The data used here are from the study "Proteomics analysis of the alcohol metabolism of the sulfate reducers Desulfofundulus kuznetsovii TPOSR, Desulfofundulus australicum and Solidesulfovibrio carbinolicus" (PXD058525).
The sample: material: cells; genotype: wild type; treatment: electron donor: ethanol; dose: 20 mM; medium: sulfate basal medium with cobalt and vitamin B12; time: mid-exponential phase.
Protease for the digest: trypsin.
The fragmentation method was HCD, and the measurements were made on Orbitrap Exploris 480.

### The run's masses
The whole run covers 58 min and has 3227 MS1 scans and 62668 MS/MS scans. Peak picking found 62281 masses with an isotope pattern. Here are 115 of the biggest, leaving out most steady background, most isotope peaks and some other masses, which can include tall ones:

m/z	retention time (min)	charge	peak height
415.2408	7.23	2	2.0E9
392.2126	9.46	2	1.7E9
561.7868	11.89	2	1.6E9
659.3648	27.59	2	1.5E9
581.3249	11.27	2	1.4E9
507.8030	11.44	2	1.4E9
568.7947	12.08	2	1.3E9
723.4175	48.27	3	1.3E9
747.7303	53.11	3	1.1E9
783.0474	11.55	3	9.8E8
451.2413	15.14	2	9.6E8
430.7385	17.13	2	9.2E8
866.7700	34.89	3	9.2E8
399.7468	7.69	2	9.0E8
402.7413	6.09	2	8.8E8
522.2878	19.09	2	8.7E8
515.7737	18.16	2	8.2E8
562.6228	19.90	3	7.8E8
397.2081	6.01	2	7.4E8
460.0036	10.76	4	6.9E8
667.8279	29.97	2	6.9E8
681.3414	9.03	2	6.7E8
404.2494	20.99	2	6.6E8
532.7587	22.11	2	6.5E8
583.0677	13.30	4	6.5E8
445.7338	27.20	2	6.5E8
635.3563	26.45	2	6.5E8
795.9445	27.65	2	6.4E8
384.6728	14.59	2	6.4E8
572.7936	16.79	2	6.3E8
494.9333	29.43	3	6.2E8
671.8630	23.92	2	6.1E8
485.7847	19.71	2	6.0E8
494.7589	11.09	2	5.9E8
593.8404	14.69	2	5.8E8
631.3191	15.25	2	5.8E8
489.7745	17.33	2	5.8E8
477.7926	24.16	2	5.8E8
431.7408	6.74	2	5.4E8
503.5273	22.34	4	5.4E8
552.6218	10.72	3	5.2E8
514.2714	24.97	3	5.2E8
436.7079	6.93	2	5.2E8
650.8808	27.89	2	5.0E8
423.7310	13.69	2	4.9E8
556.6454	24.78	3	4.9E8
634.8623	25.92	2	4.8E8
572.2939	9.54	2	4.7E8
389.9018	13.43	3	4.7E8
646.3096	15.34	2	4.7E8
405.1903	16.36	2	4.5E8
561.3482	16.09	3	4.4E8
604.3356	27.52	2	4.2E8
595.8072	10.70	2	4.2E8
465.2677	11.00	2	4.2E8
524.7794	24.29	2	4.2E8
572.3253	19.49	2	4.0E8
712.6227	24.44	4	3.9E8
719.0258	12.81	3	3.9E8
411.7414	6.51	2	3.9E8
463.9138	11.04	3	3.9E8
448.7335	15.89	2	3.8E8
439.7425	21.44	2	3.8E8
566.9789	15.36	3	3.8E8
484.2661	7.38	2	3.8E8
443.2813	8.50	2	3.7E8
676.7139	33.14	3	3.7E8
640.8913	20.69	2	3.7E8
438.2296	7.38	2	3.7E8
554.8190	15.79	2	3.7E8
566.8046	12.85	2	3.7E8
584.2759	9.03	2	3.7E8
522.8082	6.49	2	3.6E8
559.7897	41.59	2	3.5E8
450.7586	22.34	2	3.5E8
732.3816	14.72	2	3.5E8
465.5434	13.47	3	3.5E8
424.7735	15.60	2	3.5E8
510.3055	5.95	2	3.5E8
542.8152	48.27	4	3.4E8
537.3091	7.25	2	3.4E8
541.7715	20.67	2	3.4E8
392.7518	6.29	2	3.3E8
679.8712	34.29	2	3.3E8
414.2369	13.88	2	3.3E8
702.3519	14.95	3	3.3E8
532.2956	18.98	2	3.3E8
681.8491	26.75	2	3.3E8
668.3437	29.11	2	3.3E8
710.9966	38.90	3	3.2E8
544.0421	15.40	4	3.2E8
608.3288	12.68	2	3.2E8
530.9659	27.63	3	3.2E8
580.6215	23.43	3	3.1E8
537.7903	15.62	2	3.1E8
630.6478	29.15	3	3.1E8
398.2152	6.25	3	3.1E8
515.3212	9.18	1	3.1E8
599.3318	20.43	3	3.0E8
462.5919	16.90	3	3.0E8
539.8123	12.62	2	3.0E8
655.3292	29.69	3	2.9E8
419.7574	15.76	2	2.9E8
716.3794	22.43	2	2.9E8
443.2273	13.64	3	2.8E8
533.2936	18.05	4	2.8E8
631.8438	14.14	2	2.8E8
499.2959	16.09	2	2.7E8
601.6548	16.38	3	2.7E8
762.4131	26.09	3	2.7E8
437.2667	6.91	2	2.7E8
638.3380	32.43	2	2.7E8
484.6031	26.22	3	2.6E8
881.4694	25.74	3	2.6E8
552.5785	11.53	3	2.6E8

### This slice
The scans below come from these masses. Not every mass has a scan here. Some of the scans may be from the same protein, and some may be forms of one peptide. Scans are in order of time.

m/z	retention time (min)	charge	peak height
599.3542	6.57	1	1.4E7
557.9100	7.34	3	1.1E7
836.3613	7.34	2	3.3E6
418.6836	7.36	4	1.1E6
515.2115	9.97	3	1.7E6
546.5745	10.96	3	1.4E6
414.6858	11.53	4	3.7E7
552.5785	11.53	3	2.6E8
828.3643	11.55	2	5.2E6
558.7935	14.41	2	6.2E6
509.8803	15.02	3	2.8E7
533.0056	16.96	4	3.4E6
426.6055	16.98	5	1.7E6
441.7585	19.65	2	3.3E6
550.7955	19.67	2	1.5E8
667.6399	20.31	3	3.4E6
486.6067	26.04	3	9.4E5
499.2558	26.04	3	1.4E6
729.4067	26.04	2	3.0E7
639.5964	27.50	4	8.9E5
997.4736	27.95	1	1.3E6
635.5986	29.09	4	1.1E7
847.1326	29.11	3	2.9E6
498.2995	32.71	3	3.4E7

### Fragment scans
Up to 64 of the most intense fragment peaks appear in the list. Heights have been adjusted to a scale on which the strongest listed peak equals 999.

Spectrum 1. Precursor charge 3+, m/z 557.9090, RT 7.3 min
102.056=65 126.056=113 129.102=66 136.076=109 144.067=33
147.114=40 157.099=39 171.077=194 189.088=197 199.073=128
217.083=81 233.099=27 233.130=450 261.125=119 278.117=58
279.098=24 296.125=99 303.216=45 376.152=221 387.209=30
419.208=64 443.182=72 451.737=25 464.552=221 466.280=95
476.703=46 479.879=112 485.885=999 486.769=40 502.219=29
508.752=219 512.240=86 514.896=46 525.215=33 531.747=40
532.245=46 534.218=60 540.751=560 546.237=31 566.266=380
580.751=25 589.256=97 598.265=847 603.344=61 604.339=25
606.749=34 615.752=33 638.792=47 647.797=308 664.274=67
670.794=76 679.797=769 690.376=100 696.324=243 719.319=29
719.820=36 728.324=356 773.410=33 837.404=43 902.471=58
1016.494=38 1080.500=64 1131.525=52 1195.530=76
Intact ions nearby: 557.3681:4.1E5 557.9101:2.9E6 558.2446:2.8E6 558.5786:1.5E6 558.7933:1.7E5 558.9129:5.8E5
Peaks accounted for: 485.89 is y12³⁺ | 598.27 is y10²⁺ | 679.80 is y11²⁺ | 540.75 is y9²⁺ | 233.13 is int(PY-CO) | 566.27 is y10-CH4SO²⁺ | 728.32 is y12²⁺ | 647.80 is y11-CH4SO²⁺ | 696.32 is y12-CH4SO²⁺ | 376.15 is int(PYD) | 508.75 is y9-CH4SO²⁺ | 189.09 is a2 | 199.07 is b2-H2O | 261.13 is int(PY) | 136.08 is imm Y | 690.38 is y5 | 296.13 is b3-H2O | 589.26 is y10-H2O²⁺ | 466.28 is y3 | 512.24 is y8²⁺ | 217.08 is b2 | 1195.53 is y10 | 670.79 is y11-H2O²⁺ | 129.10 is y1-H2O | 102.06 is a1 | 419.21 is y6²⁺ | 1080.50 is y9 | 603.34 is y4 | 1131.53 is y10-CH4SO | 514.90 is y13³⁺ | 532.25 is y9-H2O²⁺+i | 303.22 is y2 | 837.40 is y6 | 531.75 is y9-H2O²⁺ | 147.11 is y1 | 1016.49 is y9-CH4SO | 719.82 is y12-H2O²⁺+i | 773.41 is y6-CH4SO | 387.21 is y6-CH4SO²⁺ | 719.32 is y12-H2O²⁺ | 279.10 is int(YD)
Candidate sequences:
* ESPYDGGEM(ox)SHYRK: very strong, 99%
Source protein: NADH:ubiquinone oxidoreductase (C3Y92_00840, A0A4V0YQC9, Solidesulfovibrio carbinolicus)

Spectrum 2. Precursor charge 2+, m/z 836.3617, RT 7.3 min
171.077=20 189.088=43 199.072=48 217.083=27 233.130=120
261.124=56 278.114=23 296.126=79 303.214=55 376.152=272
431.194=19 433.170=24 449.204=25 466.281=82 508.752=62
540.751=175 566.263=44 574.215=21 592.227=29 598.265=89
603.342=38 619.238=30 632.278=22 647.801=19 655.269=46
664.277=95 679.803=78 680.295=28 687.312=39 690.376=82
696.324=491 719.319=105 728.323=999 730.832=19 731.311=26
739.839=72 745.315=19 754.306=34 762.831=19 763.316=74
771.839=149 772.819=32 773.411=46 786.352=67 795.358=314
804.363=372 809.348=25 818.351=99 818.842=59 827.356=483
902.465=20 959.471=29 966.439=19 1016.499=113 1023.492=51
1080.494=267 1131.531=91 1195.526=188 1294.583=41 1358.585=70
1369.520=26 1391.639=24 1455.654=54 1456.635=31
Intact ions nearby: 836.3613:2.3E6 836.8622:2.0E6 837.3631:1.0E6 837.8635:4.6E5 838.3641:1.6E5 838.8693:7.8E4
Same neutral mass as scan 1, at another charge and at about the same time. Recurring here: scan 1's y4, y5, y9, y9²⁺, y10, y10²⁺, y11²⁺ and y12²⁺.
Peaks accounted for: 728.32 is y12²⁺ | 696.32 is y12-CH4SO²⁺ | 827.36 is precursor-H2O²⁺ | 804.36 is precursor-CH4SO²⁺ | 376.15 is int(PYD) | 1080.49 is y9 | 1195.53 is y10 | 540.75 is y9²⁺ | 771.84 is y13²⁺ | 233.13 is int(PY-CO) | 1016.50 is y9-CH4SO | 719.32 is y12-H2O²⁺ | 1131.53 is y10-CH4SO | 598.27 is y10²⁺ | 690.38 is y5 | 466.28 is y3 | 296.13 is b3-H2O | 679.80 is y11²⁺ | 763.32 is b13²⁺ | 739.84 is y13-CH4SO²⁺ | 1358.59 is y11 | 508.75 is y9-CH4SO²⁺ | 261.12 is int(PY) | 303.21 is y2 | 1455.65 is y12 | 199.07 is b2-H2O | 773.41 is y6-CH4SO | 566.26 is y10-CH4SO²⁺ | 189.09 is a2 | 1294.58 is y11-CH4SO | 603.34 is y4 | 754.31 is b13-H2O²⁺ | 619.24 is int(PYDGGE) | 959.47 is y8-CH4SO | 592.23 is b5 | 217.08 is b2 | 1369.52 is b12 | 1391.64 is y12-CH4SO | 574.22 is b5-H2O | 762.83 is y13-H2O²⁺ | 647.80 is y11-CH4SO²⁺ | 966.44 is y7
Candidate sequences:
* ESPYDGGEM(ox)SHYRK: very strong, 99%
Source protein: NADH:ubiquinone oxidoreductase (C3Y92_00840, A0A4V0YQC9, Solidesulfovibrio carbinolicus)

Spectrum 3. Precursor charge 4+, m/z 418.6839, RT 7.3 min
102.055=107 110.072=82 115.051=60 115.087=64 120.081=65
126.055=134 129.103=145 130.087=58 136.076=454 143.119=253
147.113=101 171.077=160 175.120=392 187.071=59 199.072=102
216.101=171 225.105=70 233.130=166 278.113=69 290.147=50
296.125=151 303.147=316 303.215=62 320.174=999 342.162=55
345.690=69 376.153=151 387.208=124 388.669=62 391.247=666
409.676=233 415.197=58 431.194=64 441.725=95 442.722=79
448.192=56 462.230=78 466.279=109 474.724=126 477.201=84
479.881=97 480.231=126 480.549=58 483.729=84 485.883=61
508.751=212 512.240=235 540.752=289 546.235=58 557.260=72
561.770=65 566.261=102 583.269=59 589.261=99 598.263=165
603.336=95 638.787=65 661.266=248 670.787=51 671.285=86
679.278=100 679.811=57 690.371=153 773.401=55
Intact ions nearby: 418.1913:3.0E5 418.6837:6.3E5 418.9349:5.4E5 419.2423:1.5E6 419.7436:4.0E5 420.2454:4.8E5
The same neutral mass as scan 1, in a different charge state and at about the same time. The peaks in common include scan 1's y2, y3, y4, y5, y8²⁺, y9²⁺, y10²⁺ and y12³⁺.
Peaks accounted for: 136.08 is imm Y | 540.75 is y9²⁺ | 512.24 is y8²⁺ | 508.75 is y9-CH4SO²⁺ | 598.26 is y10²⁺ | 690.37 is y5 | 296.13 is b3-H2O | 376.15 is int(PYD) | 129.10 is y1-H2O | 474.72 is y7-H2O²⁺ | 466.28 is y3 | 102.06 is a1 | 566.26 is y10-CH4SO²⁺ | 199.07 is b2-H2O | 147.11 is y1 | 589.26 is y10-H2O²⁺ | 603.34 is y4 | 671.29 is y11-NH3²⁺ | 483.73 is y7²⁺ | 477.20 is b4 | 110.07 is imm H | 345.69 is y5²⁺ | 303.22 is y2 | 485.88 is y12³⁺ | 130.09 is y1-NH3 | 670.79 is y11-H2O²⁺
Candidate sequences:
* ESPYDGGEM(ox)SHYRK: very strong, 99%
Source protein: NADH:ubiquinone oxidoreductase (C3Y92_00840, A0A4V0YQC9, Solidesulfovibrio carbinolicus)

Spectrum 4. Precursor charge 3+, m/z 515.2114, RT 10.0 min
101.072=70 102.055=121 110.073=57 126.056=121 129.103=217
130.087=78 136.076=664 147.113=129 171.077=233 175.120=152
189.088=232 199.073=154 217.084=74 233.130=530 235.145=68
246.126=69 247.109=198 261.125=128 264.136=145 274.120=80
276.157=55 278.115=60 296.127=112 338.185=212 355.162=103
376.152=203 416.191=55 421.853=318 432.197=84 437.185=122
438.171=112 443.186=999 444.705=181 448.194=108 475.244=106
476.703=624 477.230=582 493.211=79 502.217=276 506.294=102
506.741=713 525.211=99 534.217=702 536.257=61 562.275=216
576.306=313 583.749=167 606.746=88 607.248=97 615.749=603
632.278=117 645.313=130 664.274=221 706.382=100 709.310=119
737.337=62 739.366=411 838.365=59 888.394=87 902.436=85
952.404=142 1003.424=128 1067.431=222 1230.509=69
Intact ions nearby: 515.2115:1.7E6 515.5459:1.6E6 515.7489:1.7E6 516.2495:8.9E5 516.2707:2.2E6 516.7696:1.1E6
Against scan 1, the neutral mass is about 128.09 Da lighter. Recurring here: that scan's b2. Moved by the same mass: scan 1's y2 to 175.12 (y1 here), y3 to 338.19 (y2 here), y4 to 475.24 (y3 here), y5 to 562.28 (y4 here), y6 to 709.31 (y5 here).
Peaks accounted for: 443.19 is y11³⁺ | 534.22 is y9²⁺ | 136.08 is imm Y | 476.70 is y8²⁺ | 615.75 is y10²⁺ | 502.22 is y9-CH4SO²⁺ | 189.09 is a2 | 1067.43 is y9 | 664.27 is y11²⁺ | 562.28 is y4 | 338.19 is y2 | 376.15 is int(PYD) | 444.71 is y8-CH4SO²⁺ | 583.75 is y10-CH4SO²⁺ | 199.07 is b2-H2O | 175.12 is y1 | 952.40 is y8 | 645.31 is y5-CH4SO | 1003.42 is y9-CH4SO | 102.06 is a1 | 709.31 is y5 | 632.28 is y11-CH4SO²⁺ | 296.13 is b3-H2O | 448.19 is y7²⁺ | 475.24 is y3 | 355.16 is y5²⁺ | 525.21 is y9-H2O²⁺ | 607.25 is y10-H2O²⁺+i | 606.75 is y10-H2O²⁺ | 217.08 is b2 | 1230.51 is y10 | 838.37 is y6 | 110.07 is imm H | 416.19 is y7-CH4SO²⁺
Candidate sequences:
* ESPYDGGEM(ox)SHYR: very strong, 99%
Source protein: NADH:ubiquinone oxidoreductase (C3Y92_00840, A0A4V0YQC9, Solidesulfovibrio carbinolicus)
Probably mixed in: QYYVSNEK, 2+, precursor 515.75. Ions: 147.11 is y1 | 276.16 is y2 | 477.23 is y4 | 576.31 is y5 | 739.37 is y6 | 902.44 is y7

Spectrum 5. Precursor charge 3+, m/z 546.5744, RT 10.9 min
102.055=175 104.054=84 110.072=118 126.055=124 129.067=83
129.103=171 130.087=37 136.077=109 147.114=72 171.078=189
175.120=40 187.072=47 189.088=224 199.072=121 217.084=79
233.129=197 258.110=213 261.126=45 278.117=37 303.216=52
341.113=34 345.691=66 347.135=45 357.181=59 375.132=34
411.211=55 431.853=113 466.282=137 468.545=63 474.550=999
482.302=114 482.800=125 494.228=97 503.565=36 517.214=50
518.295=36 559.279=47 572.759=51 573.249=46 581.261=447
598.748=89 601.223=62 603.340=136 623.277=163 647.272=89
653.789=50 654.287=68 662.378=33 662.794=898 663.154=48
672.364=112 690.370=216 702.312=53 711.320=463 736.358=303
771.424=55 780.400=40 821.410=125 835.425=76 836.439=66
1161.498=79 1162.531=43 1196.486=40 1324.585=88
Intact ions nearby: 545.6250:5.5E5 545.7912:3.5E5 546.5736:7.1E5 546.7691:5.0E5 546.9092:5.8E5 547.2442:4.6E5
Relative to scan 1, this peptide measures about 34.00 Da lighter. Shared peaks include scan 1's b2, y1, y2, y3, y4 and y5. Moved by the same mass, divided by the ion's charge: scan 1's y10²⁺ to 581.26, y11²⁺ to 662.79, y12²⁺ to 711.32, y12³⁺ to 474.55, y13³⁺ to 503.57.
Peaks accounted for: 474.55 is y12³⁺ | 662.79 is y11²⁺ | 711.32 is y12²⁺ | 581.26 is y10²⁺ | 189.09 is a2 | 690.37 is y5 | 233.13 is int(PY-CO) | 102.06 is a1 | 129.10 is y1-H2O | 466.28 is y3 | 603.34 is y4 | 821.41 is y6 | 199.07 is b2-H2O | 110.07 is imm H | 672.36 is y5-H2O | 136.08 is imm Y | 1324.59 is y11 | 104.05 is imm M | 217.08 is b2 | 147.11 is y1 | 654.29 is y11-NH3²⁺ | 345.69 is y5²⁺ | 411.21 is y6²⁺ | 702.31 is y12-H2O²⁺ | 303.22 is y2 | 572.76 is y10-NH3²⁺ | 653.79 is y11-H2O²⁺ | 187.07 is int(GE) | 261.13 is int(PY) | 130.09 is y1-NH3 | 503.57 is y13³⁺ | 375.13 is int(YD(-h2o)GG) | 341.11 is int(D(-h2o)GGE)
Candidate sequences:
* ESPYD(-h2o)GGEMSHYRK: moderate, 65%
* ESPYDGGE(-h2o)MSHYRK: very weak, 20%
Source protein: NADH:ubiquinone oxidoreductase (C3Y92_00840, A0A4V0YQC9, Solidesulfovibrio carbinolicus)

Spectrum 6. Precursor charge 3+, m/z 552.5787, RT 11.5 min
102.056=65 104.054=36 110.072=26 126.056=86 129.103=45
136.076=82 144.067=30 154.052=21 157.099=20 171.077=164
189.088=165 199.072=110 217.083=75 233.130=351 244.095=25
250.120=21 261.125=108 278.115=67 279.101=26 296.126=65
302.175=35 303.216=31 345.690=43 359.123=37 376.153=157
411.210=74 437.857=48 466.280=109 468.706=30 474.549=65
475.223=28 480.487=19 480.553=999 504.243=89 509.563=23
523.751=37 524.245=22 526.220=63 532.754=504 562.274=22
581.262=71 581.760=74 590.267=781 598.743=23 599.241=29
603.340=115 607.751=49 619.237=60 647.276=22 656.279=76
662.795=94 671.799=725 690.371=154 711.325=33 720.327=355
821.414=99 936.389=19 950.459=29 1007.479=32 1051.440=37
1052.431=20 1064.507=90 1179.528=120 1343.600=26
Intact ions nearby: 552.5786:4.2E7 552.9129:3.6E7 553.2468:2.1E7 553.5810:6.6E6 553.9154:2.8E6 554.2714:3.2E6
Against scan 1, this peptide measures about 15.99 Da lighter. The peaks in common include that scan's b2, y2, y3, y4 and y5. Shifted by that mass, divided by the ion's charge: that scan's y6 to 821.41, y6²⁺ to 411.21, y8²⁺ to 504.24, y9 to 1064.51, y9²⁺ to 532.75.
Peaks accounted for: 480.55 is y12³⁺ | 590.27 is y10²⁺ | 671.80 is y11²⁺ | 532.75 is y9²⁺ | 720.33 is y12²⁺ | 233.13 is int(PY-CO) | 189.09 is a2 | 376.15 is int(PYD) | 690.37 is y5 | 1179.53 is y10 | 603.34 is y4 | 199.07 is b2-H2O | 466.28 is y3 | 261.13 is int(PY) | 821.41 is y6 | 662.80 is y11-H2O²⁺ | 1064.51 is y9 | 504.24 is y8²⁺ | 136.08 is imm Y | 217.08 is b2 | 581.76 is y10-NH3²⁺ | 411.21 is y6²⁺ | 581.26 is y10-H2O²⁺ | 296.13 is b3-H2O | 102.06 is a1 | 619.24 is int(PYDGGE) | 129.10 is y1-H2O | 345.69 is y5²⁺ | 523.75 is y9-H2O²⁺ | 359.12 is int(DGGE) | 104.05 is imm M | 302.18 is y4²⁺ | 711.33 is y12-H2O²⁺ | 1007.48 is y8 | 303.22 is y2 | 950.46 is y7 | 279.10 is int(YD) | 110.07 is imm H | 244.10 is int(GGE) | 509.56 is y13³⁺ | 524.25 is y9-NH3²⁺
Candidate sequences:
* ESPYDGGEMSHYRK: very strong, 99%
Source protein: NADH:ubiquinone oxidoreductase (C3Y92_00840, A0A4V0YQC9, Solidesulfovibrio carbinolicus)

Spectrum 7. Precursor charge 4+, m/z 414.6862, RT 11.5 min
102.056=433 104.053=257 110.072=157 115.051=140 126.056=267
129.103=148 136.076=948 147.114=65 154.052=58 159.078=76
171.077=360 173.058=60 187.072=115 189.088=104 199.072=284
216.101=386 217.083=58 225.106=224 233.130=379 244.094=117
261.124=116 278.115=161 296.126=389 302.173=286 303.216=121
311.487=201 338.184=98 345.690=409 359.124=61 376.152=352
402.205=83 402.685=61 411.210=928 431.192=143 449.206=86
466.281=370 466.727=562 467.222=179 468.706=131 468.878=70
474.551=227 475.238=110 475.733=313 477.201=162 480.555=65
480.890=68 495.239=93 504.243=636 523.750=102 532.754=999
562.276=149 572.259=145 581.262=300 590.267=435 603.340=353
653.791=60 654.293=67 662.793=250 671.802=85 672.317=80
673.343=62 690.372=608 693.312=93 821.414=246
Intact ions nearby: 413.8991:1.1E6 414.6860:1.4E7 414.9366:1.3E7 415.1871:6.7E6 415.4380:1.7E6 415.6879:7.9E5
The same neutral mass as scan 6, at another charge and at about the same time. Recurring here: scan 6's y5²⁺, y6, y6²⁺, y8²⁺, y9²⁺, y10²⁺, y11²⁺ and y12³⁺.
Peaks accounted for: 532.75 is y9²⁺ | 136.08 is imm Y | 411.21 is y6²⁺ | 504.24 is y8²⁺ | 690.37 is y5 | 466.73 is y7-H2O²⁺ | 590.27 is y10²⁺ | 102.06 is a1 | 345.69 is y5²⁺ | 296.13 is b3-H2O | 233.13 is int(PY-CO) | 466.28 is y3 | 603.34 is y4 | 376.15 is int(PYD) | 475.73 is y7²⁺ | 581.26 is y10-H2O²⁺ | 302.17 is y4²⁺ | 199.07 is b2-H2O | 104.05 is imm M | 662.79 is y11-H2O²⁺ | 821.41 is y6 | 467.22 is y7-NH3²⁺ | 477.20 is b4 | 110.07 is imm H | 129.10 is y1-H2O | 115.05 is int(GG) | 303.22 is y2 | 244.09 is int(GGE) | 261.12 is int(PY) | 187.07 is int(GE) | 189.09 is a2 | 523.75 is y9-H2O²⁺ | 495.24 is y8-H2O²⁺ | 449.21 is a4 | 671.80 is y11²⁺ | 402.21 is y6-H2O²⁺ | 159.08 is int(GE-CO) | 480.89 is y12³⁺+i | 147.11 is y1 | 480.56 is y12³⁺ | 673.34 is y5-NH3 | 359.12 is int(DGGE) | 173.06 is int(DG) | 217.08 is b2
Candidate sequences:
* ESPYDGGEMSHYRK: very strong, 99%
Source protein: NADH:ubiquinone oxidoreductase (C3Y92_00840, A0A4V0YQC9, Solidesulfovibrio carbinolicus)

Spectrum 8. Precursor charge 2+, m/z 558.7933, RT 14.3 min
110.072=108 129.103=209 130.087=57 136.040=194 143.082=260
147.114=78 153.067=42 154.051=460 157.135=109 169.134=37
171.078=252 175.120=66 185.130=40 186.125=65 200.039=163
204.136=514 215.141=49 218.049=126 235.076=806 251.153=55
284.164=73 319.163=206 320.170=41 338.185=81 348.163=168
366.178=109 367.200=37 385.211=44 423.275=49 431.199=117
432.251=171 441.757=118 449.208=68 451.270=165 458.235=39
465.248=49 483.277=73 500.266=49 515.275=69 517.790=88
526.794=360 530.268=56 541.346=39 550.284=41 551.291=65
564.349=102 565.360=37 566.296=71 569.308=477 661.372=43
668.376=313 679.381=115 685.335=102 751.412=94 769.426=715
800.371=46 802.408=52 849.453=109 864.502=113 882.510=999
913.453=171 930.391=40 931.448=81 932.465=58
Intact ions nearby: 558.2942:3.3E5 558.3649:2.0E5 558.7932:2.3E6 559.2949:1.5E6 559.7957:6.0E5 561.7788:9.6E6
Peaks accounted for: 882.51 is y8 | 235.08 is b2 | 769.43 is y7 | 204.14 is y2 | 569.31 is y5 | 526.79 is precursor-CH4SO²⁺ | 668.38 is y6 | 171.08 is b2-CH4SO | 129.10 is y1-H2O | 319.16 is y3 | 432.25 is y4 | 913.45 is b8 | 348.16 is b3 | 451.27 is int(LTVH) | 441.76 is y8²⁺ | 431.20 is b4-H2O | 864.50 is y8-H2O | 366.18 is int(HID) | 849.45 is b8-CH4SO | 110.07 is imm H | 685.34 is b6 | 751.41 is y7-H2O | 338.19 is int(TVH) | 147.11 is y1 | 284.16 is b3-CH4SO | 483.28 is y9-CH4SO²⁺ | 515.28 is y9²⁺ | 449.21 is b4 | 551.29 is y5-H2O | 186.13 is y2-H2O | 130.09 is y1-NH3 | 530.27 is b5-H2O | 251.15 is int(HI) | 215.14 is int(LT) | 465.25 is int(VHID) | 385.21 is y7²⁺ | 320.17 is a3 | 550.28 is precursor-NH3²⁺
Candidate sequences:
* SM(ox)LTVHIDGK: very strong, 99%
Source protein: NADH:ubiquinone oxidoreductase (C3Y92_00840, A0A4V0YQC9, Solidesulfovibrio carbinolicus)

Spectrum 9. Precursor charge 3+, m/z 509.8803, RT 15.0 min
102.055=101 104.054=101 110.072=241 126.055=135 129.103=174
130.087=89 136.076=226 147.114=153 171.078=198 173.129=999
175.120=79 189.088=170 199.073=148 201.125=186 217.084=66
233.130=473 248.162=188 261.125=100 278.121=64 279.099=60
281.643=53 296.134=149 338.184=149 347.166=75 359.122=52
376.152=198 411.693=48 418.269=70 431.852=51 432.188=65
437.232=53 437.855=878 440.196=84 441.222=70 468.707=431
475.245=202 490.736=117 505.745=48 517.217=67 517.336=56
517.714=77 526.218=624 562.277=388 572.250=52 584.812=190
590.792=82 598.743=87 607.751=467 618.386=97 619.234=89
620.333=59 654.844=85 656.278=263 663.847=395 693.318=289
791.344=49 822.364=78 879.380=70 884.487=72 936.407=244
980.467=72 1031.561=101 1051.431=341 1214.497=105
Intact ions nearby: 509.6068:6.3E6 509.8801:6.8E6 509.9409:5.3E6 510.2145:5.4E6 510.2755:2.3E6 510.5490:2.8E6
Relative to scan 4, the neutral mass is about 15.99 Da lighter. Recurring here: that scan's b2, y1, y2, y3 and y4. Shifted by that mass, divided by the ion's charge: scan 4's y5 to 693.32, y5²⁺ to 347.17, y6 to 822.36, y7²⁺ to 440.20, y8 to 936.41.
Peaks accounted for: 437.86 is y11³⁺ | 526.22 is y9²⁺ | 233.13 is int(PY-CO) | 607.75 is y10²⁺ | 468.71 is y8²⁺ | 562.28 is y4 | 1051.43 is y9 | 693.32 is y5 | 656.28 is y11²⁺ | 936.41 is y8 | 110.07 is imm H | 136.08 is imm Y | 475.25 is y3 | 376.15 is int(PYD) | 189.09 is a2 | 338.18 is y2 | 199.07 is b2-H2O | 1214.50 is y10 | 102.06 is a1 | 104.05 is imm M | 261.13 is int(PY) | 598.74 is y10-H2O²⁺ | 440.20 is y7²⁺ | 175.12 is y1 | 822.36 is y6 | 517.71 is y9-H2O²⁺+i | 347.17 is y5²⁺ | 879.38 is y7 | 517.22 is y9-H2O²⁺ | 217.08 is b2 | 279.10 is int(YD) | 281.64 is y4²⁺ | 359.12 is int(DGGE)
Candidate sequences:
* ESPYDGGEMSHYR: very strong, 99%
Source protein: NADH:ubiquinone oxidoreductase (C3Y92_00840, A0A4V0YQC9, Solidesulfovibrio carbinolicus)
Probably mixed in: SLSAHFEHTVAVTK, 3+, precursor 509.61. Ions: 147.11 is y1 | 201.13 is b2 | 248.16 is y2 | 418.27 is y4 | 517.34 is y5 | 618.39 is y6 | 884.49 is y8 | 1031.56 is y9

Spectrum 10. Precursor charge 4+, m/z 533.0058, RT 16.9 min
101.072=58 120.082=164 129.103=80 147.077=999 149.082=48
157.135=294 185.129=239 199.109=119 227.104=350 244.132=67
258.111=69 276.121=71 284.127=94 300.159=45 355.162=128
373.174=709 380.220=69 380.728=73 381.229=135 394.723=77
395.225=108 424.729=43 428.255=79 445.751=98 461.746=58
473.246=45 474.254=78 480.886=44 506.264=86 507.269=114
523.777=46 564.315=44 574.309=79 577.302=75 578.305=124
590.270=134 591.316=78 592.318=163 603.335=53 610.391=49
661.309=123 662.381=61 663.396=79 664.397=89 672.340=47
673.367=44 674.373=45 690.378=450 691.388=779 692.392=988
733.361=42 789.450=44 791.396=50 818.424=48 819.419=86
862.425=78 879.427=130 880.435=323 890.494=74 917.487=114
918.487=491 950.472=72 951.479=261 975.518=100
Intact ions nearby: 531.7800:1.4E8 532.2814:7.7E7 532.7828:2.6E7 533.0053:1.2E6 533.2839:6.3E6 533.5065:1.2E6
Peaks accounted for: 690.38 is y5 | 120.08 is imm F | 590.27 is b11²⁺ | 661.31 is y17³⁺ | 129.10 is y1-H2O | 950.47 is b8 | 603.34 is b5 | 672.34 is b6-H2O
Candidate sequences:
* FGIRESPYDGGEMSHYRK: strong, 90%
Source protein: NADH:ubiquinone oxidoreductase (C3Y92_00840, A0A4V0YQC9, Solidesulfovibrio carbinolicus)

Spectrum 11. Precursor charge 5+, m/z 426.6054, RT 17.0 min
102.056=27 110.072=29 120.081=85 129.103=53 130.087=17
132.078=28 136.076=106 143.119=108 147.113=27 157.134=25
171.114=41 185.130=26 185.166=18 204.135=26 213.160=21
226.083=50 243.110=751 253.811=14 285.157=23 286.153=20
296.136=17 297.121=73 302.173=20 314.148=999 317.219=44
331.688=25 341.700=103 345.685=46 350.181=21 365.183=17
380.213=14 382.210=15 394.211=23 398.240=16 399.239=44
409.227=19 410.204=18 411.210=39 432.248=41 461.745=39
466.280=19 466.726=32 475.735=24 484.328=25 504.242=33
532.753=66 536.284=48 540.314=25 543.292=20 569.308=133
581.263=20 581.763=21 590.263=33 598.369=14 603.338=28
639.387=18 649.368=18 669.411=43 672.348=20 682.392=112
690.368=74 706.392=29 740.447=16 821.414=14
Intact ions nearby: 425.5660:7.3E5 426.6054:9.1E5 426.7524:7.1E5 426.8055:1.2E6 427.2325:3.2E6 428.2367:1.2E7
Compared with scan 7, this peptide measures about 473.27 Da heavier. The peaks in common include that scan's y3, y4, y4²⁺, y6, y6²⁺, y8²⁺, y9²⁺ and y10²⁺.
Peaks accounted for: 136.08 is imm Y | 120.08 is imm F | 532.75 is y9²⁺ | 129.10 is y1-H2O | 345.69 is b6²⁺ | 411.21 is y6²⁺ | 504.24 is y8²⁺ | 590.26 is y10²⁺ | 110.07 is imm H | 603.34 is y4 | 147.11 is y1 | 102.06 is imm E | 394.21 is b7²⁺ | 581.76 is b11-NH3²⁺ | 302.17 is y4²⁺ | 672.35 is b6-H2O | 466.28 is y3 | 130.09 is y1-NH3 | 821.41 is y6
Candidate sequences:
* FGIRESPYDGGEMSHYRK: very strong, 99%
Source protein: NADH:ubiquinone oxidoreductase (C3Y92_00840, A0A4V0YQC9, Solidesulfovibrio carbinolicus)
Probably mixed in: LAANPLVR, 2+, precursor 427.27. Ions: 185.13 is b2 | 484.33 is y4 | 598.37 is y5 | 669.41 is y6 | 740.45 is y7

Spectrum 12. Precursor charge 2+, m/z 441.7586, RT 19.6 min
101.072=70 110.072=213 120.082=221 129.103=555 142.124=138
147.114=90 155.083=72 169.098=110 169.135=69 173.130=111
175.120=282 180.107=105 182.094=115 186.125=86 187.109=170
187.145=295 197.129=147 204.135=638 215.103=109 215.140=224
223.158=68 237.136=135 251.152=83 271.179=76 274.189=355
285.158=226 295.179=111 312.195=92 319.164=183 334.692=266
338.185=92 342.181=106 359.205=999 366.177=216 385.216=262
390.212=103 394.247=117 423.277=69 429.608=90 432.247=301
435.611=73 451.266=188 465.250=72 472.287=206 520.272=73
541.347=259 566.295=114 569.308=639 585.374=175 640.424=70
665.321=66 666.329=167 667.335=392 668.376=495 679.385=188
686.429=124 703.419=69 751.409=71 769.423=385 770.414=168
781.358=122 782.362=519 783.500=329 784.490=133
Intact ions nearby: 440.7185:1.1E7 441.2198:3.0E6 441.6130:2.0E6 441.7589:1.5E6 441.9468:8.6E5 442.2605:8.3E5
Relative to scan 8, this peptide measures about 234.07 Da lighter. The peaks in common include that scan's y1, y2, y3, y4, y5, y6, y7 and y7²⁺. Moved by the same mass: scan 8's b4 to 215.14 (b2 here), b6 to 451.27 (b4 here), b8 to 679.39 (b6 here).
Peaks accounted for: 569.31 is y5 | 204.14 is y2 | 129.10 is y1-H2O | 668.38 is y6 | 769.42 is y7 | 432.25 is y4 | 187.15 is a2 | 334.69 is y6²⁺ | 385.22 is y7²⁺ | 285.16 is y5²⁺ | 215.14 is b2 | 366.18 is int(HID) | 110.07 is imm H | 451.27 is b4 | 679.39 is b6 | 319.16 is y3 | 187.11 is y2-NH3 | 197.13 is b2-H2O | 338.19 is int(TVH) | 147.11 is y1 | 186.13 is y2-H2O | 465.25 is int(VHID) | 751.41 is y7-H2O | 423.28 is a4
Candidate sequences:
* LTVHIDGK: very strong, 99%
Source protein: NADH:ubiquinone oxidoreductase (C3Y92_00840, A0A4V0YQC9, Solidesulfovibrio carbinolicus)

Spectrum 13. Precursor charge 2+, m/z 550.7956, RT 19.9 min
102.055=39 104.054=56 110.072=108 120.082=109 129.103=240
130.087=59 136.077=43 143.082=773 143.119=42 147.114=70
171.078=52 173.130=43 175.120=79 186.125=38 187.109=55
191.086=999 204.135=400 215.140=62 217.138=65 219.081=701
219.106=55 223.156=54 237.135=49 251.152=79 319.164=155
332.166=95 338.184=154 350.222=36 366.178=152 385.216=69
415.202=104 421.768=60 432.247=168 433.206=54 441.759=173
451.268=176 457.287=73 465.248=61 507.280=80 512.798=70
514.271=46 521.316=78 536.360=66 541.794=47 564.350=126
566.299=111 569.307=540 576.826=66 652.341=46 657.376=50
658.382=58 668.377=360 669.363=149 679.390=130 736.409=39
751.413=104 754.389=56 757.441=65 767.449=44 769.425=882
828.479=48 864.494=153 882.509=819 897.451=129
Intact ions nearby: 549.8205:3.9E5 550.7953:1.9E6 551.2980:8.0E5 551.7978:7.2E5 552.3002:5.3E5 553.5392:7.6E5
Relative to scan 8, the neutral mass is about 16.00 Da lighter. Recurring here: that scan's y3, y4, y5, y6, y7, y7²⁺, y8 and y8²⁺. Shifted by that mass, divided by the ion's charge: that scan's b2 to 219.08, b3 to 332.17, b8 to 897.45, y9²⁺ to 507.28.
Peaks accounted for: 191.09 is a2 | 769.43 is y7 | 882.51 is y8 | 219.08 is b2 | 569.31 is y5 | 204.14 is y2 | 668.38 is y6 | 129.10 is y1-H2O | 451.27 is int(LTVH) | 441.76 is y8²⁺ | 432.25 is y4 | 319.16 is y3 | 338.18 is int(TVH) | 864.49 is y8-H2O | 366.18 is int(HID) | 897.45 is b8 | 110.07 is imm H | 751.41 is y7-H2O | 415.20 is b4-H2O | 332.17 is b3 | 507.28 is y9²⁺ | 251.15 is int(HI) | 147.11 is y1 | 385.22 is y7²⁺ | 215.14 is int(LT) | 465.25 is int(VHID) | 130.09 is y1-NH3 | 104.05 is imm M | 187.11 is y2-NH3 | 223.16 is int(HI-CO) | 237.14 is int(VH) | 541.79 is precursor-H2O²⁺ | 514.27 is b5-H2O | 186.13 is y2-H2O | 350.22 is int(VHI)
Candidate sequences:
* SMLTVHIDGK: very strong, 99%
Source protein: NADH:ubiquinone oxidoreductase (C3Y92_00840, A0A4V0YQC9, Solidesulfovibrio carbinolicus)

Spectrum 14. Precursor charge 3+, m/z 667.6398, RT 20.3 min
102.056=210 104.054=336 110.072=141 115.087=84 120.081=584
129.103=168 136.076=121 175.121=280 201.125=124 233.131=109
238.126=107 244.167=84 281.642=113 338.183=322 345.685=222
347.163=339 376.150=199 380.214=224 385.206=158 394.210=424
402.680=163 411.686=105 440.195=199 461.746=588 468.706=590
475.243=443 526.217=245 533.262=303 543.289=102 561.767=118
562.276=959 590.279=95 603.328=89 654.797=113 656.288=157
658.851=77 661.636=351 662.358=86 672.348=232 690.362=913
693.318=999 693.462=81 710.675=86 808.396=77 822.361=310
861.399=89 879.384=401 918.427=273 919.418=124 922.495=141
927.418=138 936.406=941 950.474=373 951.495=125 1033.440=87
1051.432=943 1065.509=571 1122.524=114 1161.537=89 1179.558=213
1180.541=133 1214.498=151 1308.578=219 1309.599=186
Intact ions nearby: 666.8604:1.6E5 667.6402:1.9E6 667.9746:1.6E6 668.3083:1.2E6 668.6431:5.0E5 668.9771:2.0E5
Compared with scan 11, the neutral mass is about 128.09 Da lighter. Recurring here: that scan's b6²⁺ and b7²⁺. Shifted by that mass, divided by the ion's charge: that scan's y3 to 338.18 (y2 here), y4 to 475.24 (y3 here), y4²⁺ to 238.13 (y3²⁺ here), y6 to 693.32 (y5 here), y6²⁺ to 347.16 (y5²⁺ here).
Peaks accounted for: 693.32 is y5 | 562.28 is y4 | 1051.43 is y9 | 936.41 is y8 | 690.36 is b6 | 468.71 is y8²⁺ | 120.08 is imm F | 1065.51 is b9 | 475.24 is y3 | 394.21 is b7²⁺ | 879.38 is y7 | 950.47 is b8 | 661.64 is precursor-H2O³⁺ | 347.16 is y5²⁺ | 104.05 is imm M | 338.18 is y2 | 822.36 is y6 | 533.26 is b9²⁺ | 175.12 is y1 | 526.22 is y9²⁺ | 672.35 is b6-H2O | 345.69 is b6²⁺ | 1179.56 is b11 | 102.06 is imm E | 376.15 is int(PYD) | 440.20 is y7²⁺ | 402.68 is y6-H2O²⁺ | 385.21 is b7-H2O²⁺ | 1214.50 is y10 | 110.07 is imm H | 927.42 is y16²⁺ | 136.08 is imm Y | 561.77 is b10²⁺ | 1122.52 is b10 | 654.80 is b12²⁺ | 281.64 is y4²⁺ | 238.13 is y3²⁺ | 411.69 is y6²⁺ | 590.28 is b11²⁺ | 1161.54 is b11-H2O | 603.33 is b5
Candidate sequences:
* FGIRESPYDGGEMSHYR: very strong, 99%
Source protein: NADH:ubiquinone oxidoreductase (C3Y92_00840, A0A4V0YQC9, Solidesulfovibrio carbinolicus)

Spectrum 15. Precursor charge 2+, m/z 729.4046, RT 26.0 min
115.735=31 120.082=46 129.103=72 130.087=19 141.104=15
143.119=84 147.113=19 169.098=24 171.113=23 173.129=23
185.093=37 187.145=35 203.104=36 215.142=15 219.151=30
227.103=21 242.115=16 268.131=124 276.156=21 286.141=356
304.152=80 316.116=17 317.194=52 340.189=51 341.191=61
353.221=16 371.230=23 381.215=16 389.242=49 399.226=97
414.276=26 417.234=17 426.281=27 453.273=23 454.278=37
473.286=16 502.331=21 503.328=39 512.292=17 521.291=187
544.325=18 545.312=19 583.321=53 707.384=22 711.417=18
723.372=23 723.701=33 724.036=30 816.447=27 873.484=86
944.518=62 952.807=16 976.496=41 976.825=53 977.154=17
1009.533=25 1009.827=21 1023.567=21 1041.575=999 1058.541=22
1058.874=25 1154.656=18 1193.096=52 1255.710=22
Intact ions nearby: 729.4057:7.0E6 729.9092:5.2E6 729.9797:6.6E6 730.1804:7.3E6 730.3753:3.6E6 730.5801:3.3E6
Peaks accounted for: 1041.58 is y11 | 286.14 is b3-H2O | 521.29 is y11²⁺ | 399.23 is b4-H2O | 873.48 is y9 | 304.15 is b3 | 944.52 is y10 | 317.19 is y3 | 389.24 is a4 | 185.09 is b2-H2O | 203.10 is b2 | 187.15 is int(TI-CO) | 169.10 is int(PA) | 1255.71 is y13 | 276.16 is a3 | 1023.57 is y11-H2O | 545.31 is y5 | 1154.66 is y12 | 417.23 is b4 | 512.29 is y11-H2O²⁺ | 215.14 is int(TI) | 141.10 is int(PA-CO)
Candidate sequences:
* TTTIPAGGTILDAAR: very strong, 99%
Source protein: NADH:ubiquinone oxidoreductase (C3Y92_00840, A0A4V0YQC9, Solidesulfovibrio carbinolicus)

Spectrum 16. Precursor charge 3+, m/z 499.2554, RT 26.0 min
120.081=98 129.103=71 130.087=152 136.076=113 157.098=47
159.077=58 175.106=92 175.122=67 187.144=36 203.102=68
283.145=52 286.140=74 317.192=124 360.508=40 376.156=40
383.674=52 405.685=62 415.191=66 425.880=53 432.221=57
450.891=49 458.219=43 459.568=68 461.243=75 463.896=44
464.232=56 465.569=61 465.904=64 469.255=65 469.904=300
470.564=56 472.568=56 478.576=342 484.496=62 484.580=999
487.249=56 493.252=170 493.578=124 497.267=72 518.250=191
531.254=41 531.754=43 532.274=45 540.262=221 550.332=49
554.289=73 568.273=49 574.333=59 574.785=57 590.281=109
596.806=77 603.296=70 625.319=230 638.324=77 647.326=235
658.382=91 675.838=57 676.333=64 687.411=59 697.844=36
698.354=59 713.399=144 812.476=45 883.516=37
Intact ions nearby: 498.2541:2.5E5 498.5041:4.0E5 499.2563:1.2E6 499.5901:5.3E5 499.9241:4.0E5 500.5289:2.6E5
Peaks accounted for: no assignments
Candidate sequences: not identified

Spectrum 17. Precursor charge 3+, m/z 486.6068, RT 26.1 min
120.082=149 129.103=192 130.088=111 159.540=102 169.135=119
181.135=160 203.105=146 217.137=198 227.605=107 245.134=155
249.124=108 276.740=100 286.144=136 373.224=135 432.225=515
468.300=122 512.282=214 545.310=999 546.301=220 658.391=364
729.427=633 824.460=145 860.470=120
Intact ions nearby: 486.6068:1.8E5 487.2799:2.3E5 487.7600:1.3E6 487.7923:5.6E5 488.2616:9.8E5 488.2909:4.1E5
Peaks accounted for: 545.31 is y5 | 432.23 is y4 | 658.39 is y6 | 512.28 is y11-H2O²⁺ | 203.11 is b2 | 286.14 is b3-H2O
Candidate sequences:
* TTTIPAGGTILDAAR: strong, 90%
Source protein: NADH:ubiquinone oxidoreductase (C3Y92_00840, A0A4V0YQC9, Solidesulfovibrio carbinolicus)

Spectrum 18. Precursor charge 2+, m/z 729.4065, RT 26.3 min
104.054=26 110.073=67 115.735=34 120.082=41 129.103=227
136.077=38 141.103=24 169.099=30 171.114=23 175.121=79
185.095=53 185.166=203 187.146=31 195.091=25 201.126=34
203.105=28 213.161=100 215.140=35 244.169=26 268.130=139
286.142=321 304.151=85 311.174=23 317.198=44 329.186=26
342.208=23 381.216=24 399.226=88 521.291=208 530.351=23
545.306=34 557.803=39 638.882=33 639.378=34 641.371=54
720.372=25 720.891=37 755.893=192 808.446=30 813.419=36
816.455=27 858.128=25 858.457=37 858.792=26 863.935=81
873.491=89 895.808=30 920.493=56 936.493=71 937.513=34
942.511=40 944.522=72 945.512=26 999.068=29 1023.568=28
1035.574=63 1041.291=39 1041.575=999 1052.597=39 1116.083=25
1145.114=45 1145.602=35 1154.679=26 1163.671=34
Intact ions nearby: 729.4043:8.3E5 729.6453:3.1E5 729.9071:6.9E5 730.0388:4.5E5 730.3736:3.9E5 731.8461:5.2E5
Same precursor as scan 15 and at about the same time. The peaks in common include scan 15's b3, y3, y5, y9, y10, y11, y11²⁺ and y12.
Peaks accounted for: 1041.58 is y11 | 286.14 is b3-H2O | 521.29 is y11²⁺ | 873.49 is y9 | 399.23 is b4-H2O | 304.15 is b3 | 175.12 is y1 | 944.52 is y10 | 641.37 is y6-NH3 | 185.10 is b2-H2O | 317.20 is y3 | 720.89 is precursor-NH3²⁺ | 215.14 is int(TI) | 545.31 is y5 | 187.15 is int(TI-CO) | 169.10 is int(PA) | 203.11 is b2 | 1023.57 is y11-H2O | 816.46 is y8 | 329.19 is int(GGTI) | 1154.68 is y12 | 141.10 is int(PA-CO) | 342.21 is int(ILD)
Candidate sequences:
* TTTIPAGGTILDAAR: very strong, 99%
Source protein: NADH:ubiquinone oxidoreductase (C3Y92_00840, A0A4V0YQC9, Solidesulfovibrio carbinolicus)

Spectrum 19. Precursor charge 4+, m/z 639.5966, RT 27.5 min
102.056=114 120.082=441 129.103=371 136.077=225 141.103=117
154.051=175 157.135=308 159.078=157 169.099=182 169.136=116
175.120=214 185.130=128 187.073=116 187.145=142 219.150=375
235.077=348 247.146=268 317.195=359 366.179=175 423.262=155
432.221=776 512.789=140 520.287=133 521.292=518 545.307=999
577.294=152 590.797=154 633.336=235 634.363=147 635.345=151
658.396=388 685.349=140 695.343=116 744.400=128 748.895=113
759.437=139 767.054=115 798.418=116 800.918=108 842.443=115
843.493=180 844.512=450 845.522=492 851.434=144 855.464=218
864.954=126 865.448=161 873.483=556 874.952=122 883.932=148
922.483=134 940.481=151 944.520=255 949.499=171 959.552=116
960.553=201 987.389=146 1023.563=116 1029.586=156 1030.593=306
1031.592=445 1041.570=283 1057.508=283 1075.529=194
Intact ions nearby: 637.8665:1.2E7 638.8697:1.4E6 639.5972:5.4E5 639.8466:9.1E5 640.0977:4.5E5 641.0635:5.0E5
Against scan 17, this peptide measures about 1097.56 Da heavier. Recurring here: scan 17's y4, y5 and y6.
Peaks accounted for: 545.31 is y5 | 432.22 is y4 | 873.48 is y9 | 521.29 is y11²⁺ | 658.40 is y6 | 317.20 is y3 | 235.08 is b2 | 1041.57 is y11 | 944.52 is y10 | 633.34 is b19³⁺ | 855.46 is y9-H2O | 175.12 is y1 | 169.10 is int(PA) | 366.18 is int(HID) | 949.50 is b19²⁺ | 159.08 is int(GT) | 940.48 is b19-H2O²⁺ | 635.35 is precursor-NH3⁴⁺ | 759.44 is y7 | 141.10 is int(PA-CO) | 187.07 is int(DA) | 1023.56 is y11-H2O | 798.42 is b7 | 748.90 is b14-H2O²⁺
Candidate sequences:
* SM(ox)LTVHIDGKTTTIPAGGTILDAAR: strong, 90%
Source protein: NADH:ubiquinone oxidoreductase (C3Y92_00840, A0A4V0YQC9, Solidesulfovibrio carbinolicus)

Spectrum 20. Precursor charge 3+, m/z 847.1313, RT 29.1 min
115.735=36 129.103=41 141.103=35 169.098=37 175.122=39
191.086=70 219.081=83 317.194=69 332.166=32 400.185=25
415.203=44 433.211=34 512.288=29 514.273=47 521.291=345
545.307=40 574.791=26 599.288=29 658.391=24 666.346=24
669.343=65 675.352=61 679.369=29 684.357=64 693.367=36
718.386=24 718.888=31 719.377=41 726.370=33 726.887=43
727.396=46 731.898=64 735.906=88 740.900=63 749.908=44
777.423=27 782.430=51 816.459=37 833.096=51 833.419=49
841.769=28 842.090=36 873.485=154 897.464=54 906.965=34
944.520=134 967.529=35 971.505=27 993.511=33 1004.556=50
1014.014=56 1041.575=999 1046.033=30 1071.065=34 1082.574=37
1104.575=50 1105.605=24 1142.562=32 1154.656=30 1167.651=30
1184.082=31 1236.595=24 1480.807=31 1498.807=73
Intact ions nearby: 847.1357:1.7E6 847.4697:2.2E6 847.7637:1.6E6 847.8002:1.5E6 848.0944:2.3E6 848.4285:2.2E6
Against scan 19, this peptide measures about 15.99 Da lighter. Recurring here: scan 19's y1, y3, y5, y6, y9, y10, y11 and y11²⁺. Shifted by that mass: scan 19's b7 to 782.43.
Peaks accounted for: 1041.58 is y11 | 521.29 is y11²⁺ | 873.49 is y9 | 944.52 is y10 | 219.08 is b2 | 1498.81 is b14 | 191.09 is a2 | 317.19 is y3 | 669.34 is b6 | 684.36 is b13-H2O²⁺ | 740.90 is b14-H2O²⁺ | 897.46 is b8 | 782.43 is b7 | 1004.56 is y20²⁺ | 514.27 is b5-H2O | 415.20 is b4-H2O | 749.91 is b14²⁺ | 545.31 is y5 | 175.12 is y1 | 169.10 is int(PA) | 816.46 is y8 | 1082.57 is b10 | 693.37 is b13²⁺ | 141.10 is int(PA-CO) | 433.21 is b4 | 332.17 is b3 | 1480.81 is b14-H2O | 1154.66 is y12 | 512.29 is y11-H2O²⁺ | 658.39 is y6
Candidate sequences:
* SMLTVHIDGKTTTIPAGGTILDAAR: very strong, 99%
Source protein: NADH:ubiquinone oxidoreductase (C3Y92_00840, A0A4V0YQC9, Solidesulfovibrio carbinolicus)

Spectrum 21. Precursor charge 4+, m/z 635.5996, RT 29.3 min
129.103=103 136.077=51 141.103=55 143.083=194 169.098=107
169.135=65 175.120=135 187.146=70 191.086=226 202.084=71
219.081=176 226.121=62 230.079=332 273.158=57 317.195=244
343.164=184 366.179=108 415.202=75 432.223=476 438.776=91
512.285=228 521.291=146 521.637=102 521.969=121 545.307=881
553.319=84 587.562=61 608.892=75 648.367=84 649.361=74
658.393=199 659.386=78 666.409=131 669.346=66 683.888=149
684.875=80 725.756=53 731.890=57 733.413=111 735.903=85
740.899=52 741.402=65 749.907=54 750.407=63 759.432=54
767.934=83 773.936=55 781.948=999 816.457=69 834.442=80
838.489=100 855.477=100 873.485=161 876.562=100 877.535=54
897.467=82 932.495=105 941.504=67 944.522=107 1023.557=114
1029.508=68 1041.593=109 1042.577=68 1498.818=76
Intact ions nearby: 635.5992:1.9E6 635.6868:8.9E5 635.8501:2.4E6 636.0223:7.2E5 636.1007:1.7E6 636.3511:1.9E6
The same neutral mass as scan 20, at another charge and at about the same time. Recurring here: that scan's y1, y3, y5, y6, y8, y9, y10 and y11²⁺.
Peaks accounted for: 545.31 is y5 | 432.22 is y4 | 317.20 is y3 | 512.29 is y11-H2O²⁺ | 191.09 is a2 | 658.39 is y6 | 143.08 is int(AA) | 219.08 is b2 | 873.49 is y9 | 521.29 is y11²⁺ | 175.12 is y1 | 1023.56 is y11-H2O | 366.18 is int(HID) | 169.10 is int(PA) | 944.52 is y10 | 932.50 is b19-H2O²⁺ | 855.48 is y9-H2O | 1498.82 is b14 | 415.20 is b4-H2O | 816.46 is y8 | 941.50 is b19²⁺ | 669.35 is b6 | 741.40 is b14-H2O²⁺+i | 750.41 is b14²⁺+i | 226.12 is int(PAG) | 273.16 is y5²⁺ | 141.10 is int(PA-CO) | 749.91 is b14²⁺ | 740.90 is b14-H2O²⁺
Candidate sequences:
* SMLTVHIDGKTTTIPAGGTILDAAR: very strong, 99%
Source protein: NADH:ubiquinone oxidoreductase (C3Y92_00840, A0A4V0YQC9, Solidesulfovibrio carbinolicus)

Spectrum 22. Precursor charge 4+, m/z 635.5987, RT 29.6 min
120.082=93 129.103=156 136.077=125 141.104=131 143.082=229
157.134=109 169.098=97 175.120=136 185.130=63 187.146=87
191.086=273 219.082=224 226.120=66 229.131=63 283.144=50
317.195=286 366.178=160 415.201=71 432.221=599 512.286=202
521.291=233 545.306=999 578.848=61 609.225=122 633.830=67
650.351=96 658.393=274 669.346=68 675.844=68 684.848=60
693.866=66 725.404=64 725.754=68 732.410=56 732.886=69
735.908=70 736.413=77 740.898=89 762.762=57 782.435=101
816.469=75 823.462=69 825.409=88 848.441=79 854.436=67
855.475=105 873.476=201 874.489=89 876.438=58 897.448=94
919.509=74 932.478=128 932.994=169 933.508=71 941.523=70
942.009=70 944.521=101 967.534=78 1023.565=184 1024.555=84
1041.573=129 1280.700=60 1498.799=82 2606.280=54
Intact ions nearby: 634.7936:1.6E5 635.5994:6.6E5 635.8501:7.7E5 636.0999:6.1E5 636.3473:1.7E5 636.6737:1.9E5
The same precursor as scan 21 and at about the same time. Recurring here: scan 21's y3, y4, y5, y6, y8, y9, y10 and y11²⁺.
Peaks accounted for: 545.31 is y5 | 432.22 is y4 | 317.20 is y3 | 658.39 is y6 | 191.09 is a2 | 521.29 is y11²⁺ | 143.08 is int(AA) | 219.08 is b2 | 512.29 is y11-H2O²⁺ | 873.48 is y9 | 1023.57 is y11-H2O | 932.99 is b19-NH3²⁺ | 366.18 is int(HID) | 175.12 is y1 | 141.10 is int(PA-CO) | 1041.57 is y11 | 932.48 is b19-H2O²⁺ | 855.48 is y9-H2O | 944.52 is y10 | 782.44 is b7 | 169.10 is int(PA) | 897.45 is b8 | 740.90 is b14-H2O²⁺ | 1024.56 is y11-NH3 | 1498.80 is b14 | 816.47 is y8 | 415.20 is b4-H2O | 669.35 is b6 | 633.83 is b12-H2O²⁺ | 226.12 is int(PAG) | 229.13 is y2-NH3 | 684.85 is b13-NH3²⁺ | 283.14 is int(PAGG)
Candidate sequences:
* SMLTVHIDGKTTTIPAGGTILDAAR: very strong, 99%
Source protein: NADH:ubiquinone oxidoreductase (C3Y92_00840, A0A4V0YQC9, Solidesulfovibrio carbinolicus)

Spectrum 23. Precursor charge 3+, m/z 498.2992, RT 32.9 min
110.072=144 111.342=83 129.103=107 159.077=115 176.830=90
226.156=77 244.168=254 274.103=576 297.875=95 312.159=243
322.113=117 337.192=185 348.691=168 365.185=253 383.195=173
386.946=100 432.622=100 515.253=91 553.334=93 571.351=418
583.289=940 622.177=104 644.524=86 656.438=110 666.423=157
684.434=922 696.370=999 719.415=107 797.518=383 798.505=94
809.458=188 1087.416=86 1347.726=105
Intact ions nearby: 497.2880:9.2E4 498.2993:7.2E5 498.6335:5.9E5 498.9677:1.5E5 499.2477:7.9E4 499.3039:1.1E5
Peaks accounted for: 696.37 is y6 | 583.29 is y5 | 684.43 is b6 | 571.35 is b5 | 797.52 is b7 | 244.17 is y2 | 809.46 is y7 | 348.69 is y6²⁺ | 666.42 is b6-H2O | 110.07 is imm H | 656.44 is a6 | 129.10 is y1-H2O | 553.33 is b5-H2O | 226.16 is y2-H2O
Candidate sequences:
* KTVLELLLSDHPK: strong, 90%
Source protein: NADH:ubiquinone oxidoreductase (C3Y92_00840, A0A4V0YQC9, Solidesulfovibrio carbinolicus)

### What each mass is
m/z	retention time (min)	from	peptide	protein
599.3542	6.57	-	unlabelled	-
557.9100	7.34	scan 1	ESPYDGGEM(ox)SHYRK	NADH:ubiquinone oxidoreductase (A0A4V0YQC9)
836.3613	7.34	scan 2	ESPYDGGEM(ox)SHYRK	NADH:ubiquinone oxidoreductase (A0A4V0YQC9)
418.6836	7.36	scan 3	ESPYDGGEM(ox)SHYRK	NADH:ubiquinone oxidoreductase (A0A4V0YQC9)
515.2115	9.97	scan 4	ESPYDGGEM(ox)SHYR	NADH:ubiquinone oxidoreductase (A0A4V0YQC9)
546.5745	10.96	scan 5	ESPYD(-h2o)GGEMSHYRK (site uncertain)	NADH:ubiquinone oxidoreductase (A0A4V0YQC9)
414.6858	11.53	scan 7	ESPYDGGEMSHYRK	NADH:ubiquinone oxidoreductase (A0A4V0YQC9)
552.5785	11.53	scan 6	ESPYDGGEMSHYRK	NADH:ubiquinone oxidoreductase (A0A4V0YQC9)
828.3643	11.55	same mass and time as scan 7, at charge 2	ESPYDGGEMSHYRK	NADH:ubiquinone oxidoreductase (A0A4V0YQC9)
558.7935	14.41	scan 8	SM(ox)LTVHIDGK	NADH:ubiquinone oxidoreductase (A0A4V0YQC9)
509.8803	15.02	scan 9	ESPYDGGEMSHYR	NADH:ubiquinone oxidoreductase (A0A4V0YQC9)
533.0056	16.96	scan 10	FGIRESPYDGGEMSHYRK	NADH:ubiquinone oxidoreductase (A0A4V0YQC9)
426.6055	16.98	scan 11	FGIRESPYDGGEMSHYRK	NADH:ubiquinone oxidoreductase (A0A4V0YQC9)
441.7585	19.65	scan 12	LTVHIDGK	NADH:ubiquinone oxidoreductase (A0A4V0YQC9)
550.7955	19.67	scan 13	SMLTVHIDGK	NADH:ubiquinone oxidoreductase (A0A4V0YQC9)
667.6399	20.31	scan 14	FGIRESPYDGGEMSHYR	NADH:ubiquinone oxidoreductase (A0A4V0YQC9)
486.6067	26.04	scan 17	TTTIPAGGTILDAAR	NADH:ubiquinone oxidoreductase (A0A4V0YQC9)
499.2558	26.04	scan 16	unlabelled	-
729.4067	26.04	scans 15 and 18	TTTIPAGGTILDAAR	NADH:ubiquinone oxidoreductase (A0A4V0YQC9)
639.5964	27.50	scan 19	SM(ox)LTVHIDGKTTTIPAGGTILDAAR	NADH:ubiquinone oxidoreductase (A0A4V0YQC9)
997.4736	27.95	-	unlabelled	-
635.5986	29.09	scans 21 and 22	SMLTVHIDGKTTTIPAGGTILDAAR	NADH:ubiquinone oxidoreductase (A0A4V0YQC9)
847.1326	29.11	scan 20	SMLTVHIDGKTTTIPAGGTILDAAR	NADH:ubiquinone oxidoreductase (A0A4V0YQC9)
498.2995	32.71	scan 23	KTVLELLLSDHPK	NADH:ubiquinone oxidoreductase (A0A4V0YQC9)

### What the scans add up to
- Scans 1, 2, 3, 4, 5, 6, 7, 8, 9, 10, 11, 12, 13, 14, 15, 17, 18, 19, 20, 21, 22 and 23: 9 peptides of NADH:ubiquinone oxidoreductase (C3Y92_00840, A0A4V0YQC9, Solidesulfovibrio carbinolicus). These scans cover residues 2-26, 91-103 and 123-140 of its 585 residues.